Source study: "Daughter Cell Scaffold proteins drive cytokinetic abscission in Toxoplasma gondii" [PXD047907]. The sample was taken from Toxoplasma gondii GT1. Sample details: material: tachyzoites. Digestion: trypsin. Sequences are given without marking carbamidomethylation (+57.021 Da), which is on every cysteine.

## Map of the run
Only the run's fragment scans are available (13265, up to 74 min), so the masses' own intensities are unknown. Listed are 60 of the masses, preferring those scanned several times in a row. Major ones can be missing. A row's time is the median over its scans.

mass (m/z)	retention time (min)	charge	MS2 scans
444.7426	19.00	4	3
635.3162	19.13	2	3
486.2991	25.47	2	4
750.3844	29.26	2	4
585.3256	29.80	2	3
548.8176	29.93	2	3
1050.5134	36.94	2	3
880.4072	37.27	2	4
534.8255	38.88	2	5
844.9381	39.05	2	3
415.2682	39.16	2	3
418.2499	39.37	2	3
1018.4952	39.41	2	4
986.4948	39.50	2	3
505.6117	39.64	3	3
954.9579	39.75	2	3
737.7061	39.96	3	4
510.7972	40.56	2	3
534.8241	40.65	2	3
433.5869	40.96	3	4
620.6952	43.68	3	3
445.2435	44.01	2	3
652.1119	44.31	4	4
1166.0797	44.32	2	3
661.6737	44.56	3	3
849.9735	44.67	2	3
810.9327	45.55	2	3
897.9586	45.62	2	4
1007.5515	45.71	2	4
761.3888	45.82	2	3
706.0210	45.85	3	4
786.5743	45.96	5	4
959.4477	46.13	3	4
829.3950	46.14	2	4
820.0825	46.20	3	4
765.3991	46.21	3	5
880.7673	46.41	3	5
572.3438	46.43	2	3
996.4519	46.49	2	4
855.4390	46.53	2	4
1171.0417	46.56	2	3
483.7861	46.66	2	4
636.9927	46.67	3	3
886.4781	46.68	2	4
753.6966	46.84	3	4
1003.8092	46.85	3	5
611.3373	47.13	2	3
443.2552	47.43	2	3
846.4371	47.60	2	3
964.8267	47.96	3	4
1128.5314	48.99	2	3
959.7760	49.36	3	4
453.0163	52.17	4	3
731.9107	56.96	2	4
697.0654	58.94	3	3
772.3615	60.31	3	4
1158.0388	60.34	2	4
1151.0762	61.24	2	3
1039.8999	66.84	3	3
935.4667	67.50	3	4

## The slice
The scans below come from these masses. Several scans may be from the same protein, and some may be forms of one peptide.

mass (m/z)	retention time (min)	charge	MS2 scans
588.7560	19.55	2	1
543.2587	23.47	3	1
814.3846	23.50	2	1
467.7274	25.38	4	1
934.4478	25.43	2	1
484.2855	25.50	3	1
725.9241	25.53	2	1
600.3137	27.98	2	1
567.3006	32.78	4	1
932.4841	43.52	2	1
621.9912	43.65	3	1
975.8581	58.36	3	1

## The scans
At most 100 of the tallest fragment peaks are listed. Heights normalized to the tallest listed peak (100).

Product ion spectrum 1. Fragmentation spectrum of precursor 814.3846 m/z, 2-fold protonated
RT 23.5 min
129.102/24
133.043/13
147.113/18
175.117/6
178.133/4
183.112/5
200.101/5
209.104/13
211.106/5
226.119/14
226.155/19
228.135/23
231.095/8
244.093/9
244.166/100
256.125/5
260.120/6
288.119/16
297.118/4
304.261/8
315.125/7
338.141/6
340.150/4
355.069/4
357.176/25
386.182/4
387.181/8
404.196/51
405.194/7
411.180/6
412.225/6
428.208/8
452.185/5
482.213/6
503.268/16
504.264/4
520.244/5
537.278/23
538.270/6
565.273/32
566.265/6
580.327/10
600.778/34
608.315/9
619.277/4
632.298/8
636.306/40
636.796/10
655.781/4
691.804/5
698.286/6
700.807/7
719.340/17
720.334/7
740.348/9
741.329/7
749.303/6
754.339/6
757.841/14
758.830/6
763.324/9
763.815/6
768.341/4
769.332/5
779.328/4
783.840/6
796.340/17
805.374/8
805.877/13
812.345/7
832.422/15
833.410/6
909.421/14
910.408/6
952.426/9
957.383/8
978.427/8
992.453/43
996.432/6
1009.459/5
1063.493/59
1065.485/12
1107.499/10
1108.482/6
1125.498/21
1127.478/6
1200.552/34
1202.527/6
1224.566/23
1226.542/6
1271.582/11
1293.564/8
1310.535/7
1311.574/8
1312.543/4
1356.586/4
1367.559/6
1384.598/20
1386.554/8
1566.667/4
Assigned peaks: 147.113 -> y1, 244.166 -> y2, 404.196 -> y3, 503.268 -> y4, 719.340 -> y6, 832.422 -> y7, 992.453 -> y8, 1063.493 -> y9, 1200.552 -> y10, 600.778 -> y10^2+, 1271.582 -> y11, 757.841 -> y13^2+, 228.135 -> b2, 357.176 -> b3, 565.273 -> b5, 636.306 -> b6, 796.340 -> b7, 909.421 -> b8, 1125.498 -> b10, 1224.566 -> b11, 1384.598 -> b12, 741.329 -> b13^2+, 129.102 -> y1-H2O, 226.155 -> y2-H2O, 211.106 -> b2-NH3, 340.150 -> b3-NH3, 619.277 -> b6-NH3, 1107.499 -> b10-H2O, 1108.482 -> b10-NH3, 1367.559 -> b12-NH3, 537.278 -> a5, 608.315 -> a6, 768.341 -> a7, 805.374 -> prec-H2O^2+, 805.877 -> prec-NH3^2+, 209.104 -> int AH, 244.093 -> int NE, 452.185 -> int NEAH, 133.043 -> imm(C(cam))
Putative peptide: INEAHACLSEVCPK [near certain, 99%]
Protein: Eukaryotic translation initiation factor 3 subunit C (TGGT1_294620, A0A125YXE7)

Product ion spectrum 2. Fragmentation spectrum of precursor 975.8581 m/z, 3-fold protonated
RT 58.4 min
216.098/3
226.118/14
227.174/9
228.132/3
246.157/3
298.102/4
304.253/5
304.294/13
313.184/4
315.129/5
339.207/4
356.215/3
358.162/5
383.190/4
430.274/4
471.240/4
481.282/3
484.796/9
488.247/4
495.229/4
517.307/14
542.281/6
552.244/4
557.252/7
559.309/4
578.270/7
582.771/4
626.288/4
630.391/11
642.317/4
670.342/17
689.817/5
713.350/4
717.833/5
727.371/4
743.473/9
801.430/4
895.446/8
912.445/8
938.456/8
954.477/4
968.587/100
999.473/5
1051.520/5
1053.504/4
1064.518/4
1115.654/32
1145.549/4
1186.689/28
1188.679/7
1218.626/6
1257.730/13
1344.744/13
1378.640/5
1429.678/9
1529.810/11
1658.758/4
Assigned peaks: 246.157 -> y2, 430.274 -> y4, 517.307 -> y5, 630.391 -> y6, 743.473 -> y7, 968.587 -> y9, 484.796 -> y9^2+, 1115.654 -> y10, 1186.689 -> y11, 1257.730 -> y12, 1344.744 -> y13, 227.174 -> b2, 356.215 -> b3, 471.240 -> b4, 542.281 -> b5, 670.342 -> b6, 895.446 -> b8, 216.098 -> int QS, 226.118 -> int QP, 315.129 -> int DAQ, 358.162 -> int LED, 727.371 -> int PQWTTL
Putative peptide: ILEDAQPQWTTLGQSAAFPQLLSLAAR [near certain, 99%]
Protein: Tetratricopeptide repeat-containing protein (TGGT1_271430, S7WKC3)

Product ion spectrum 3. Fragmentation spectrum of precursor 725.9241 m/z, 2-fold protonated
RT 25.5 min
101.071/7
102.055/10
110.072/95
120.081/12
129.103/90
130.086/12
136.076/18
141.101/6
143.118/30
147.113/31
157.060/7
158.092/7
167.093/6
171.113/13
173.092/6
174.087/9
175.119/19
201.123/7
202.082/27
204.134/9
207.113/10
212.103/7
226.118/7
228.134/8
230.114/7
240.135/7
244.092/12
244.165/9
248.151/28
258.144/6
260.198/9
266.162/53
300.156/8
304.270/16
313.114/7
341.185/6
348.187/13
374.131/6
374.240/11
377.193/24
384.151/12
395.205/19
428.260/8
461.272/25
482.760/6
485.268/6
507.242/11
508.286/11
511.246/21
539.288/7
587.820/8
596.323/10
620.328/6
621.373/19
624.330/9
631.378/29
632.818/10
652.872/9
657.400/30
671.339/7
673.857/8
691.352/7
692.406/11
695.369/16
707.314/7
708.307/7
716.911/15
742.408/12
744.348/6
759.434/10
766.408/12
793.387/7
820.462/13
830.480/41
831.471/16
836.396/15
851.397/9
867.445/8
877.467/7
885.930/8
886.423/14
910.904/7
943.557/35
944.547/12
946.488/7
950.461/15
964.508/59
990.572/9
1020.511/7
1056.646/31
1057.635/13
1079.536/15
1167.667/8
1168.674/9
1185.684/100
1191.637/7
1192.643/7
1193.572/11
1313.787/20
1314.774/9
Assigned peaks: 147.113 -> y1, 260.198 -> y2, 374.240 -> y3, 461.272 -> y4, 631.378 -> y6, 759.434 -> y7, 830.480 -> y8, 943.557 -> y9, 1056.646 -> y10, 1185.684 -> y11, 1313.787 -> y12, 657.400 -> y12^2+, 266.162 -> b2, 395.205 -> b3, 508.286 -> b4, 621.373 -> b5, 692.406 -> b6, 820.462 -> b7, 990.572 -> b9, 1191.637 -> b11, 596.323 -> b11^2+, 652.872 -> b12^2+, 129.103 -> y1-H2O, 130.086 -> y1-NH3, 742.408 -> y7-NH3, 1167.667 -> y11-H2O, 1168.674 -> y11-NH3, 248.151 -> b2-H2O, 377.193 -> b3-H2O, 587.820 -> b11-NH3^2+, 716.911 -> prec-H2O^2+, 143.118 -> int GL-CO, 171.113 -> int GL, 174.087 -> int SN-CO, 201.123 -> int LS, 202.082 -> int SN, 228.134 -> int NL, 240.135 -> int KE-H2O, 258.144 -> int KE, 101.071 -> imm(Q), 102.055 -> imm(E), 110.072 -> imm(H), 1192.643 -> b11 isotope
Putative peptide: HKELLAQGLSNLK [near certain, 99%]
Protein: Eukaryotic translation initiation factor 3 subunit C (TGGT1_294620, A0A125YXE7)

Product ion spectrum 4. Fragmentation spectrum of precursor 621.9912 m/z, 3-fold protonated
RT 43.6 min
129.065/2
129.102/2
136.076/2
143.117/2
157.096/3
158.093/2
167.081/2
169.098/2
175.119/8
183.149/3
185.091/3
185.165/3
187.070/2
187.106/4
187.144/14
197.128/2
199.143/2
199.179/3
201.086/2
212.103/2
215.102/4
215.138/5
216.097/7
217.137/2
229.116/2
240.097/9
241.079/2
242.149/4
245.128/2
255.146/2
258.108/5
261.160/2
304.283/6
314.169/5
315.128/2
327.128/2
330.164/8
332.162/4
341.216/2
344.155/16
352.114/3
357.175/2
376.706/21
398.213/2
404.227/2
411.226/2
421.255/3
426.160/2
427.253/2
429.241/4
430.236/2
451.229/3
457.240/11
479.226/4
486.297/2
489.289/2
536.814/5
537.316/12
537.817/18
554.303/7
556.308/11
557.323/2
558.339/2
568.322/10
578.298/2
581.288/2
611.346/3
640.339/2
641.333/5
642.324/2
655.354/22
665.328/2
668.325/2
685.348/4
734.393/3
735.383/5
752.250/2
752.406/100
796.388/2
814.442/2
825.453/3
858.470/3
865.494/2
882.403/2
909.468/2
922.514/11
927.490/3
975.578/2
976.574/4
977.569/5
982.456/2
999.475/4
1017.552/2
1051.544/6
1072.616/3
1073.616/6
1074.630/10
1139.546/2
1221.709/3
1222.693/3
Assigned peaks: 175.119 -> y1, 421.255 -> y3, 568.322 -> y4, 655.354 -> y5, 752.406 -> y6, 376.706 -> y6^2+, 865.494 -> y7, 922.514 -> y8, 216.097 -> b2, 344.155 -> b3, 457.240 -> b4, 556.308 -> b5, 685.348 -> b6, 999.475 -> b9, 158.093 -> y1-NH3, 404.227 -> y3-NH3, 734.393 -> y6-H2O, 735.383 -> y6-NH3, 327.128 -> b3-NH3, 668.325 -> b6-NH3, 796.388 -> b7-NH3, 157.096 -> int PS-CO, 167.081 -> int PS-H2O, 185.091 -> int PS, 187.070 -> int EG, 229.116 -> int VE, 240.097 -> int EQ-H2O, 242.149 -> int QI, 258.108 -> int EQ, 315.128 -> int QEG, 332.162 -> int PSF, 341.216 -> int QIV, 357.175 -> int VEQ, 479.226 -> int PSFF, 578.298 -> int PSFFV
Putative peptide: SQQIVEQEGLPSFFVR [near certain, 99%]
Protein: Eukaryotic translation initiation factor 3 subunit C (TGGT1_294620, A0A125YXE7)

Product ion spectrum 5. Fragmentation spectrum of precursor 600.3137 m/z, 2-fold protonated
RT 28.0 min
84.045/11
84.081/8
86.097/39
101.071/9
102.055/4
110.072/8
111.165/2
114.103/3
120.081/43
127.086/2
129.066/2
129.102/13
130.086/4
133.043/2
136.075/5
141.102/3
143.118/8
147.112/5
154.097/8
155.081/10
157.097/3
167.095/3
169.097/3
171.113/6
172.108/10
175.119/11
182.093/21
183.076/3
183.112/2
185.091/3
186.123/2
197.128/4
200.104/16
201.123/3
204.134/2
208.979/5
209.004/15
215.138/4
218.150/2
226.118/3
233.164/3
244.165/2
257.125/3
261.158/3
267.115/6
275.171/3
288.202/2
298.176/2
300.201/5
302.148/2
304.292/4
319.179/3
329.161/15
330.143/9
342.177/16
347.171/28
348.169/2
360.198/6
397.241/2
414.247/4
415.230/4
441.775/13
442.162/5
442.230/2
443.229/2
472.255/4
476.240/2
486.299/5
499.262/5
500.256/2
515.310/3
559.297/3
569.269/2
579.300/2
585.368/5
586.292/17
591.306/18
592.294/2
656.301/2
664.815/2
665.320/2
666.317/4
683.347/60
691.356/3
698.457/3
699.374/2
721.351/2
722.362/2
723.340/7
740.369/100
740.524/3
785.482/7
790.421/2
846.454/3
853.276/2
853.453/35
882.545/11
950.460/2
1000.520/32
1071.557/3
Assigned peaks: 175.119 -> y1, 360.198 -> y3, 586.292 -> y5, 683.347 -> y6, 342.177 -> y6^2+, 740.369 -> y7, 853.453 -> y8, 1000.520 -> y9, 1071.557 -> y10, 200.104 -> b2, 347.171 -> b3, 569.269 -> y5-NH3, 666.317 -> y6-NH3, 722.362 -> y7-H2O, 723.340 -> y7-NH3, 182.093 -> b2-H2O, 183.076 -> b2-NH3, 329.161 -> b3-H2O, 330.143 -> b3-NH3, 443.229 -> b4-NH3, 499.262 -> b5-H2O, 101.071 -> a1, 172.108 -> a2, 319.179 -> a3, 591.306 -> prec-H2O^2+, 127.086 -> int GP-CO, 143.118 -> int LG-CO, 155.081 -> int GP, 171.113 -> int LG, 233.164 -> int FL-CO, 261.158 -> int FL, 84.045 -> imm(E-H2O), 86.097 -> imm(L/I), 102.055 -> imm(E), 120.081 -> imm(F)
Putative peptide: QAFLGPPENAR [near certain, 99%]
Protein: Eukaryotic translation initiation factor 3 subunit C (TGGT1_294620, A0A125YXE7)

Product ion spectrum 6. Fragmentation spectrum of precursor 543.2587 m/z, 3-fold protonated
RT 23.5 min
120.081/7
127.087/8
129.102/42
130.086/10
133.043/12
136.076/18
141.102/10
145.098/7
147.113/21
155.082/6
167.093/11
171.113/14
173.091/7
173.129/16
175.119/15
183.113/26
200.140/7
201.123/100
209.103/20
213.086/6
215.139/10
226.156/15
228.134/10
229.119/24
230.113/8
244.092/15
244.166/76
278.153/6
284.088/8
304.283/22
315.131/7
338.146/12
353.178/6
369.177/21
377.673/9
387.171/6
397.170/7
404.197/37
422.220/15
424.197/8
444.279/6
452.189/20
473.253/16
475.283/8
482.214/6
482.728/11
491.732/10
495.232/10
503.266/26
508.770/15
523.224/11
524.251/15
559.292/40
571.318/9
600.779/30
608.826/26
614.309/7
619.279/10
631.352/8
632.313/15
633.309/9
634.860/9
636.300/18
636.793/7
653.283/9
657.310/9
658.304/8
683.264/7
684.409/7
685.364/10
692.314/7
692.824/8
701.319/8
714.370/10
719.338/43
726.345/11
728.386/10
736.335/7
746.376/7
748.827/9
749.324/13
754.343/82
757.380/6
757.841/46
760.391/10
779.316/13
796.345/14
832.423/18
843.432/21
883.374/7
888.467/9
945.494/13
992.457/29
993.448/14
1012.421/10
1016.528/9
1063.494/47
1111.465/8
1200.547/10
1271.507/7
Same neutral mass as scan 1, at another charge and at about the same time. The peaks in common include scan 1's y4, y6, y7, y8, y9, y10, y10^2+ and y13^2+.
Assigned peaks: 147.113 -> y1, 244.166 -> y2, 404.197 -> y3, 503.266 -> y4, 632.313 -> y5, 719.338 -> y6, 832.423 -> y7, 992.457 -> y8, 1063.494 -> y9, 1200.547 -> y10, 600.779 -> y10^2+, 757.841 -> y13^2+, 228.134 -> b2, 796.345 -> b7, 129.102 -> y1-H2O, 130.086 -> y1-NH3, 226.156 -> y2-H2O, 387.171 -> y3-NH3, 692.314 -> y12-NH3^2+, 748.827 -> y13-H2O^2+, 749.324 -> y13-NH3^2+, 619.279 -> b6-NH3, 779.316 -> b7-NH3, 200.140 -> a2, 315.131 -> int NEA, 338.146 -> int EAH, 452.189 -> int NEAH, 133.043 -> imm(C(cam))
Putative peptide: INEAHACLSEVCPK [near certain, 99%]
Protein: Eukaryotic translation initiation factor 3 subunit C (TGGT1_294620, A0A125YXE7)

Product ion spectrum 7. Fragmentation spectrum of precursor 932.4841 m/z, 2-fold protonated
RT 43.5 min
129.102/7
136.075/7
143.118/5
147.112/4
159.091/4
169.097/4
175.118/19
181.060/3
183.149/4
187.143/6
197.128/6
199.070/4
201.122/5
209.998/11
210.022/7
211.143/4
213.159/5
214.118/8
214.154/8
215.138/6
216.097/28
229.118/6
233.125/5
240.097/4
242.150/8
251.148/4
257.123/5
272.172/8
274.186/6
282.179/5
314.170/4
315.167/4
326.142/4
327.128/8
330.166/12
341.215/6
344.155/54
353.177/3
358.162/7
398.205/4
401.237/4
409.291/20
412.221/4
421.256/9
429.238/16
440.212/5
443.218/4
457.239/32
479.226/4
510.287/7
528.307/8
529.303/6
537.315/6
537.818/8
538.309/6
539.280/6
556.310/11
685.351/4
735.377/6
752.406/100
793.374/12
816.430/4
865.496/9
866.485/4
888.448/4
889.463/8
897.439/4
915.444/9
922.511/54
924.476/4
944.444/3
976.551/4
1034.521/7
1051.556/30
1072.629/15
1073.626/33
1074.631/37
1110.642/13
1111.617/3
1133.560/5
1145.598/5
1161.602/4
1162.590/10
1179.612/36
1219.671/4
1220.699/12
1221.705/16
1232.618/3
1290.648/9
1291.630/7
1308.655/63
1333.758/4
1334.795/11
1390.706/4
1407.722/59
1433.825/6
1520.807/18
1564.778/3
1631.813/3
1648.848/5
The same neutral mass as scan 4, at another charge and at about the same time. The peaks in common include scan 4's b4, b5, b6, y1, y3, y6, y7 and y8.
Assigned peaks: 175.118 -> y1, 274.186 -> y2, 421.256 -> y3, 752.406 -> y6, 865.496 -> y7, 922.511 -> y8, 1051.556 -> y9, 1179.612 -> y10, 1308.655 -> y11, 1407.722 -> y12, 1520.807 -> y13, 216.097 -> b2, 344.155 -> b3, 457.239 -> b4, 556.310 -> b5, 685.351 -> b6, 735.377 -> y6-NH3, 1034.521 -> y9-NH3, 1161.602 -> y10-H2O, 1162.590 -> y10-NH3, 1290.648 -> y11-H2O, 1291.630 -> y11-NH3, 1390.706 -> y12-NH3, 816.430 -> y14-NH3^2+, 199.070 -> b2-NH3, 326.142 -> b3-H2O, 327.128 -> b3-NH3, 440.212 -> b4-NH3, 539.280 -> b5-NH3, 183.149 -> int LP-CO, 201.122 -> int VE-CO, 211.143 -> int LP, 213.159 -> int IV, 214.154 -> int QI-CO, 229.118 -> int VE, 242.150 -> int QI, 257.123 -> int QQ, 341.215 -> int QIV, 479.226 -> int PSFF
Putative peptide: SQQIVEQEGLPSFFVR [near certain, 99%]
Protein: Eukaryotic translation initiation factor 3 subunit C (TGGT1_294620, A0A125YXE7)

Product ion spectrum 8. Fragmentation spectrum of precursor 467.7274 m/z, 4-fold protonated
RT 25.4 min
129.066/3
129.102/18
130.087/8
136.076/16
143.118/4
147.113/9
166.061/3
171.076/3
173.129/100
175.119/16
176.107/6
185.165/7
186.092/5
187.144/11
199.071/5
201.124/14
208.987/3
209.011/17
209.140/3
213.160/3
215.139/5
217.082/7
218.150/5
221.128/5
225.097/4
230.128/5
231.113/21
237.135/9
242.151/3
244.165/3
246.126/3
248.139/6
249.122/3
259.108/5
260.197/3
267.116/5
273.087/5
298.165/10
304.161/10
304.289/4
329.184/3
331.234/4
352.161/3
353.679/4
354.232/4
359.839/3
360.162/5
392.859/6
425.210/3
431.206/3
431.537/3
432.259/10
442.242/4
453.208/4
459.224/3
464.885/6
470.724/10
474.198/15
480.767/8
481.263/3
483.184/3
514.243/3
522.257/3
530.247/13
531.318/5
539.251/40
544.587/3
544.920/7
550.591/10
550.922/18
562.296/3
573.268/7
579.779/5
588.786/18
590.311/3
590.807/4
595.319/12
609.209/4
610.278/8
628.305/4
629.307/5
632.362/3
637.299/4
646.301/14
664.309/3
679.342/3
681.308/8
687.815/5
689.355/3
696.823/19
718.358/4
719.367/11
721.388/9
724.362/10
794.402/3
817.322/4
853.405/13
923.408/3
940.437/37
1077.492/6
Assigned peaks: 175.119 -> y1, 304.161 -> y2, 432.259 -> y3, 595.319 -> y4, 298.165 -> y4^2+, 724.362 -> y5, 853.405 -> y6, 940.437 -> y7, 470.724 -> y7^2+, 1077.492 -> y8, 539.251 -> y8^2+, 359.839 -> y8^3+, 588.786 -> y9^2+, 392.859 -> y9^3+, 646.301 -> y10^2+, 431.206 -> y10^3+, 696.823 -> y11^2+, 464.885 -> y11^3+, 201.124 -> b2, 329.184 -> b3, 637.299 -> b11^2+, 522.257 -> b13^3+, 353.679 -> y5-H2O^2+, 923.408 -> y7-NH3, 530.247 -> y8-H2O^2+, 579.779 -> y9-H2O^2+, 687.815 -> y11-H2O^2+, 459.224 -> b4-NH3, 173.129 -> a2, 199.071 -> int TD-H2O, 209.140 -> int VH-CO, 217.082 -> int TD, 221.128 -> int FT-CO, 225.097 -> int HS, 231.113 -> int FT-H2O, 237.135 -> int VH, 242.151 -> int LQ, 249.122 -> int FT, 352.161 -> int DVH, 453.208 -> int TDVH, 483.184 -> int HSEE, 136.076 -> imm(Y), 431.537 -> y10^3+ isotope
Putative peptide: SLQFTDVHSEEYKER [near certain, 99%]
Protein: Eukaryotic translation initiation factor 3 subunit C (TGGT1_294620, A0A125YXE7)

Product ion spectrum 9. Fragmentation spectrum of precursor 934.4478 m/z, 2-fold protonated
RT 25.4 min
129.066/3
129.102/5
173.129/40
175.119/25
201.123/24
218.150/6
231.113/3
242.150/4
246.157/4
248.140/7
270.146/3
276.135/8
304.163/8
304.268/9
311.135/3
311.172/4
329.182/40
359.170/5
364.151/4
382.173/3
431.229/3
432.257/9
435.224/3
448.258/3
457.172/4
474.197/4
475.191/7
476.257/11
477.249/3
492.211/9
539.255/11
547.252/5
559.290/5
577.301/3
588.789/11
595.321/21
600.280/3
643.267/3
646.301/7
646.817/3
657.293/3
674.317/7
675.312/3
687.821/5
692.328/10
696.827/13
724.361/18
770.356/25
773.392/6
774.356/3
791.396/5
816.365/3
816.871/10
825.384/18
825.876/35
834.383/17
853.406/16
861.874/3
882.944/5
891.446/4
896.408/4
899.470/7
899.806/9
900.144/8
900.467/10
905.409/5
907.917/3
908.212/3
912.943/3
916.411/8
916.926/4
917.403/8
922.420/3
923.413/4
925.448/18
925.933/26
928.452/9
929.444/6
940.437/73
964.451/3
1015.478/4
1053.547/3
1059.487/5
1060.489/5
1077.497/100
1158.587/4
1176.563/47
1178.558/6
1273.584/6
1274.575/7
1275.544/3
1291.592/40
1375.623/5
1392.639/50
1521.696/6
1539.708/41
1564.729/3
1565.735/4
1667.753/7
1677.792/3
The same neutral mass as scan 8, in a different charge state and at about the same time. Recurring here: that scan's y5, y6, y7, y8, y8^2+, y9^2+, y10^2+ and y11^2+.
Assigned peaks: 175.119 -> y1, 304.163 -> y2, 432.257 -> y3, 595.321 -> y4, 724.361 -> y5, 853.406 -> y6, 940.437 -> y7, 1077.497 -> y8, 539.255 -> y8^2+, 1176.563 -> y9, 588.789 -> y9^2+, 1291.592 -> y10, 646.301 -> y10^2+, 1392.639 -> y11, 696.827 -> y11^2+, 1539.708 -> y12, 770.356 -> y12^2+, 1667.753 -> y13, 834.383 -> y13^2+, 201.123 -> b2, 329.182 -> b3, 476.257 -> b4, 577.301 -> b5, 692.328 -> b6, 791.396 -> b7, 928.452 -> b8, 1015.478 -> b9, 1273.584 -> b11, 1564.729 -> b13, 922.420 -> y7-H2O, 923.413 -> y7-NH3, 1059.487 -> y8-H2O, 1274.575 -> y10-NH3, 1375.623 -> y11-NH3, 687.821 -> y11-H2O^2+, 1521.696 -> y12-H2O, 825.384 -> y13-H2O^2+, 825.876 -> y13-NH3^2+, 311.172 -> b3-H2O, 559.290 -> b5-H2O, 674.317 -> b6-H2O, 773.392 -> b7-H2O, 774.356 -> b7-NH3, 173.129 -> a2, 448.258 -> a4, 925.448 -> prec-H2O^2+, 925.933 -> prec-NH3^2+, 242.150 -> int LQ, 248.140 -> int QF-CO, 276.135 -> int QF, 364.151 -> int FTD, 492.211 -> int QFTD, 1060.489 -> y8-H2O isotope, 1565.735 -> b13 isotope
Putative peptide: SLQFTDVHSEEYKER [near certain, 99%]
Protein: Eukaryotic translation initiation factor 3 subunit C (TGGT1_294620, A0A125YXE7)

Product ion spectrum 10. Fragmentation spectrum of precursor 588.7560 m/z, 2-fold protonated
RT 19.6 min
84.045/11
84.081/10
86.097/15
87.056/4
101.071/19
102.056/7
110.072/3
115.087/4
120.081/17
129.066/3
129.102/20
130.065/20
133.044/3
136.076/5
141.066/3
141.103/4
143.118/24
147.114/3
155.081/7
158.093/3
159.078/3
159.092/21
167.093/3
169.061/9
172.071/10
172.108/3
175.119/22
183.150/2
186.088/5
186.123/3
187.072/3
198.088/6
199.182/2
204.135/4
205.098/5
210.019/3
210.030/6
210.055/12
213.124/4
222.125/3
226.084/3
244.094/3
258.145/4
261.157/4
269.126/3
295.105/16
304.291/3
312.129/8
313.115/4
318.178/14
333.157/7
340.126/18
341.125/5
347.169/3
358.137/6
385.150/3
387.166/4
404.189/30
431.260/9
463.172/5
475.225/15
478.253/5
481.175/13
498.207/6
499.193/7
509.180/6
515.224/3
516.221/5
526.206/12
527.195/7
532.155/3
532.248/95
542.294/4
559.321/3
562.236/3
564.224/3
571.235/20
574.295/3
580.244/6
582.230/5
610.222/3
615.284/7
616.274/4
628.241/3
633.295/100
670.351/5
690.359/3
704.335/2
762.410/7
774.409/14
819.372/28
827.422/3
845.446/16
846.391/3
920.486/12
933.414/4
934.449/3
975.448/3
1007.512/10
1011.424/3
Assigned peaks: 175.119 -> y1, 347.169 -> y3, 404.189 -> y4, 475.225 -> y5, 532.248 -> y6, 633.295 -> y7, 819.372 -> y8, 933.414 -> y9, 187.072 -> b2, 244.094 -> b3, 358.137 -> b4, 158.093 -> y1-NH3, 387.166 -> y4-NH3, 515.224 -> y6-NH3, 615.284 -> y7-H2O, 616.274 -> y7-NH3, 169.061 -> b2-H2O, 226.084 -> b3-H2O, 340.126 -> b4-H2O, 526.206 -> b5-H2O, 527.195 -> b5-NH3, 628.241 -> b6-NH3, 102.056 -> a1, 159.078 -> a2, 580.244 -> prec-NH3^2+, 101.071 -> int GA-CO, 129.066 -> int GA, 172.071 -> int GN, 186.088 -> int GAG, 84.045 -> imm(E-H2O), 87.056 -> imm(N), 159.092 -> imm(W)
Putative peptide: EGGNWTGAGGDR [near certain, 99%]
Protein: Eukaryotic translation initiation factor 3 subunit C (TGGT1_294620, A0A125YXE7)

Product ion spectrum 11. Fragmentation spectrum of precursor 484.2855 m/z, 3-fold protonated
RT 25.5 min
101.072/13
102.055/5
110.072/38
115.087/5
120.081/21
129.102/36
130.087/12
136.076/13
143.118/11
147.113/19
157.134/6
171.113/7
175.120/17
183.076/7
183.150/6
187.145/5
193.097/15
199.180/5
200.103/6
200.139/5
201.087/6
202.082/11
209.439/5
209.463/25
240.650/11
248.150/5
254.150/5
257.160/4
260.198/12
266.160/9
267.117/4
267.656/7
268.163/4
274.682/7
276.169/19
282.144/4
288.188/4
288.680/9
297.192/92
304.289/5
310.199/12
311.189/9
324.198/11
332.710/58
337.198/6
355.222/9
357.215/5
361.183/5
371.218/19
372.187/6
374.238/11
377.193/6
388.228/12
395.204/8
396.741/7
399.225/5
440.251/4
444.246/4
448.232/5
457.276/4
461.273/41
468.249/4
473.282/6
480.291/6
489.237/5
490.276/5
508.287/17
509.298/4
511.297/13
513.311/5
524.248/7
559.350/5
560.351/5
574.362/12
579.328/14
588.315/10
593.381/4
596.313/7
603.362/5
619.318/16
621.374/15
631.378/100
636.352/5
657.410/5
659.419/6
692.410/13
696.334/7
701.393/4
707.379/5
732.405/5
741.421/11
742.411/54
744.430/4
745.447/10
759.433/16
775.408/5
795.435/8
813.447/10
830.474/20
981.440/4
The same neutral mass as scan 3, at another charge and at about the same time. Recurring here: that scan's b6, y1, y2, y3, y4, y6, y7 and y8.
Assigned peaks: 147.113 -> y1, 260.198 -> y2, 374.238 -> y3, 461.273 -> y4, 574.362 -> y5, 631.378 -> y6, 759.433 -> y7, 830.474 -> y8, 266.160 -> b2, 395.204 -> b3, 508.287 -> b4, 621.374 -> b5, 311.189 -> b5^2+, 692.410 -> b6, 129.102 -> y1-H2O, 130.087 -> y1-NH3, 357.215 -> y3-NH3, 444.246 -> y4-NH3, 741.421 -> y7-H2O, 742.411 -> y7-NH3, 371.218 -> y7-H2O^2+, 813.447 -> y8-NH3, 248.150 -> b2-H2O, 377.193 -> b3-H2O, 490.276 -> b4-H2O, 603.362 -> b5-H2O, 480.291 -> a4, 593.381 -> a5, 372.187 -> int GLSN, 101.072 -> imm(Q), 102.055 -> imm(E), 110.072 -> imm(H)
Putative peptide: HKELLAQGLSNLK [near certain, 99%]
Protein: Eukaryotic translation initiation factor 3 subunit C (TGGT1_294620, A0A125YXE7)

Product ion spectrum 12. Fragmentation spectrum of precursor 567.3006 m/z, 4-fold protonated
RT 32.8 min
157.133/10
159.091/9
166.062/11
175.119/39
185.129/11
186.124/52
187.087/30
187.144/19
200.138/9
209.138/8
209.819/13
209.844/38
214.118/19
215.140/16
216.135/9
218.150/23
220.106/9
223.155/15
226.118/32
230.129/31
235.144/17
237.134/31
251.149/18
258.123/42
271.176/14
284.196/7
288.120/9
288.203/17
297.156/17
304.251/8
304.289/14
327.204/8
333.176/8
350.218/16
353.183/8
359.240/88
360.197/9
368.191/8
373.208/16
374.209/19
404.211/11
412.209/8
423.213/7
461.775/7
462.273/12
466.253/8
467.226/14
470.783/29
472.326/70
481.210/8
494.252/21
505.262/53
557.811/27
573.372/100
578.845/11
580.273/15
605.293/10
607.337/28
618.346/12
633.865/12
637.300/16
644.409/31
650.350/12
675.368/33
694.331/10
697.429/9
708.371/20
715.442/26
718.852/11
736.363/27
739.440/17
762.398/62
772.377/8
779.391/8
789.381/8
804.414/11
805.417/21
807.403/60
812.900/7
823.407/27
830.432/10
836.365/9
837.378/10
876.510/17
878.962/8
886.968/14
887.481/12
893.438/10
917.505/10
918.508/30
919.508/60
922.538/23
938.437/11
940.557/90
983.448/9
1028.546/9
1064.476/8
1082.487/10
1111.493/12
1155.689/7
Assigned peaks: 175.119 -> y1, 288.203 -> y2, 359.240 -> y3, 472.326 -> y4, 573.372 -> y5, 644.409 -> y6, 715.442 -> y7, 940.557 -> y9, 470.783 -> y9^2+, 1155.689 -> y11, 830.432 -> y15^2+, 886.968 -> y16^2+, 258.123 -> b2, 494.252 -> b4, 607.337 -> b5, 823.407 -> b7, 412.209 -> b7^2+, 983.448 -> b8, 1111.493 -> b9, 271.176 -> y2-NH3, 697.429 -> y7-H2O, 922.538 -> y9-H2O, 461.775 -> y9-H2O^2+, 462.273 -> y9-NH3^2+, 633.865 -> y12-NH3^2+, 230.129 -> a2, 466.253 -> a4, 297.156 -> int PQA, 350.218 -> int VHL, 368.191 -> int PQAA, 423.213 -> int WVH, 467.226 -> int HLTD, 159.091 -> imm(W)
Putative peptide: AWVHLTDCQSKPQAATLALR [near certain, 99%]
Protein: Eukaryotic translation initiation factor 3 subunit C (TGGT1_294620, A0A125YXE7)

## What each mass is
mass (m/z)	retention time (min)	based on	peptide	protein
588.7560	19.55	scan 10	EGGNWTGAGGDR	Eukaryotic translation initiation factor 3 subunit C (A0A125YXE7)
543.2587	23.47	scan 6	INEAHACLSEVCPK	Eukaryotic translation initiation factor 3 subunit C (A0A125YXE7)
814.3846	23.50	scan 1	INEAHACLSEVCPK	Eukaryotic translation initiation factor 3 subunit C (A0A125YXE7)
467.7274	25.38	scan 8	SLQFTDVHSEEYKER	Eukaryotic translation initiation factor 3 subunit C (A0A125YXE7)
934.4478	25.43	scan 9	SLQFTDVHSEEYKER	Eukaryotic translation initiation factor 3 subunit C (A0A125YXE7)
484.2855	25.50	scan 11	HKELLAQGLSNLK	Eukaryotic translation initiation factor 3 subunit C (A0A125YXE7)
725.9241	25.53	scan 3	HKELLAQGLSNLK	Eukaryotic translation initiation factor 3 subunit C (A0A125YXE7)
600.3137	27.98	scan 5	QAFLGPPENAR	Eukaryotic translation initiation factor 3 subunit C (A0A125YXE7)
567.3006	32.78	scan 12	AWVHLTDCQSKPQAATLALR	Eukaryotic translation initiation factor 3 subunit C (A0A125YXE7)
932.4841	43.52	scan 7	SQQIVEQEGLPSFFVR	Eukaryotic translation initiation factor 3 subunit C (A0A125YXE7)
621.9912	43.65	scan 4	SQQIVEQEGLPSFFVR	Eukaryotic translation initiation factor 3 subunit C (A0A125YXE7)
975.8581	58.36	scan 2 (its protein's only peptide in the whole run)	ILEDAQPQWTTLGQSAAFPQLLSLAAR	Tetratricopeptide repeat-containing protein (S7WKC3) (rests on one peptide)

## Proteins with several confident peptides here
- Scans 1, 3, 4, 5, 6, 7, 8, 9, 10, 11 and 12: 7 peptides of Eukaryotic translation initiation factor 3 subunit C (TGGT1_294620, A0A125YXE7). These scans cover residues 105-120, 459-473, 487-506, 626-652, 722-732 and 953-964 of its 971 residues.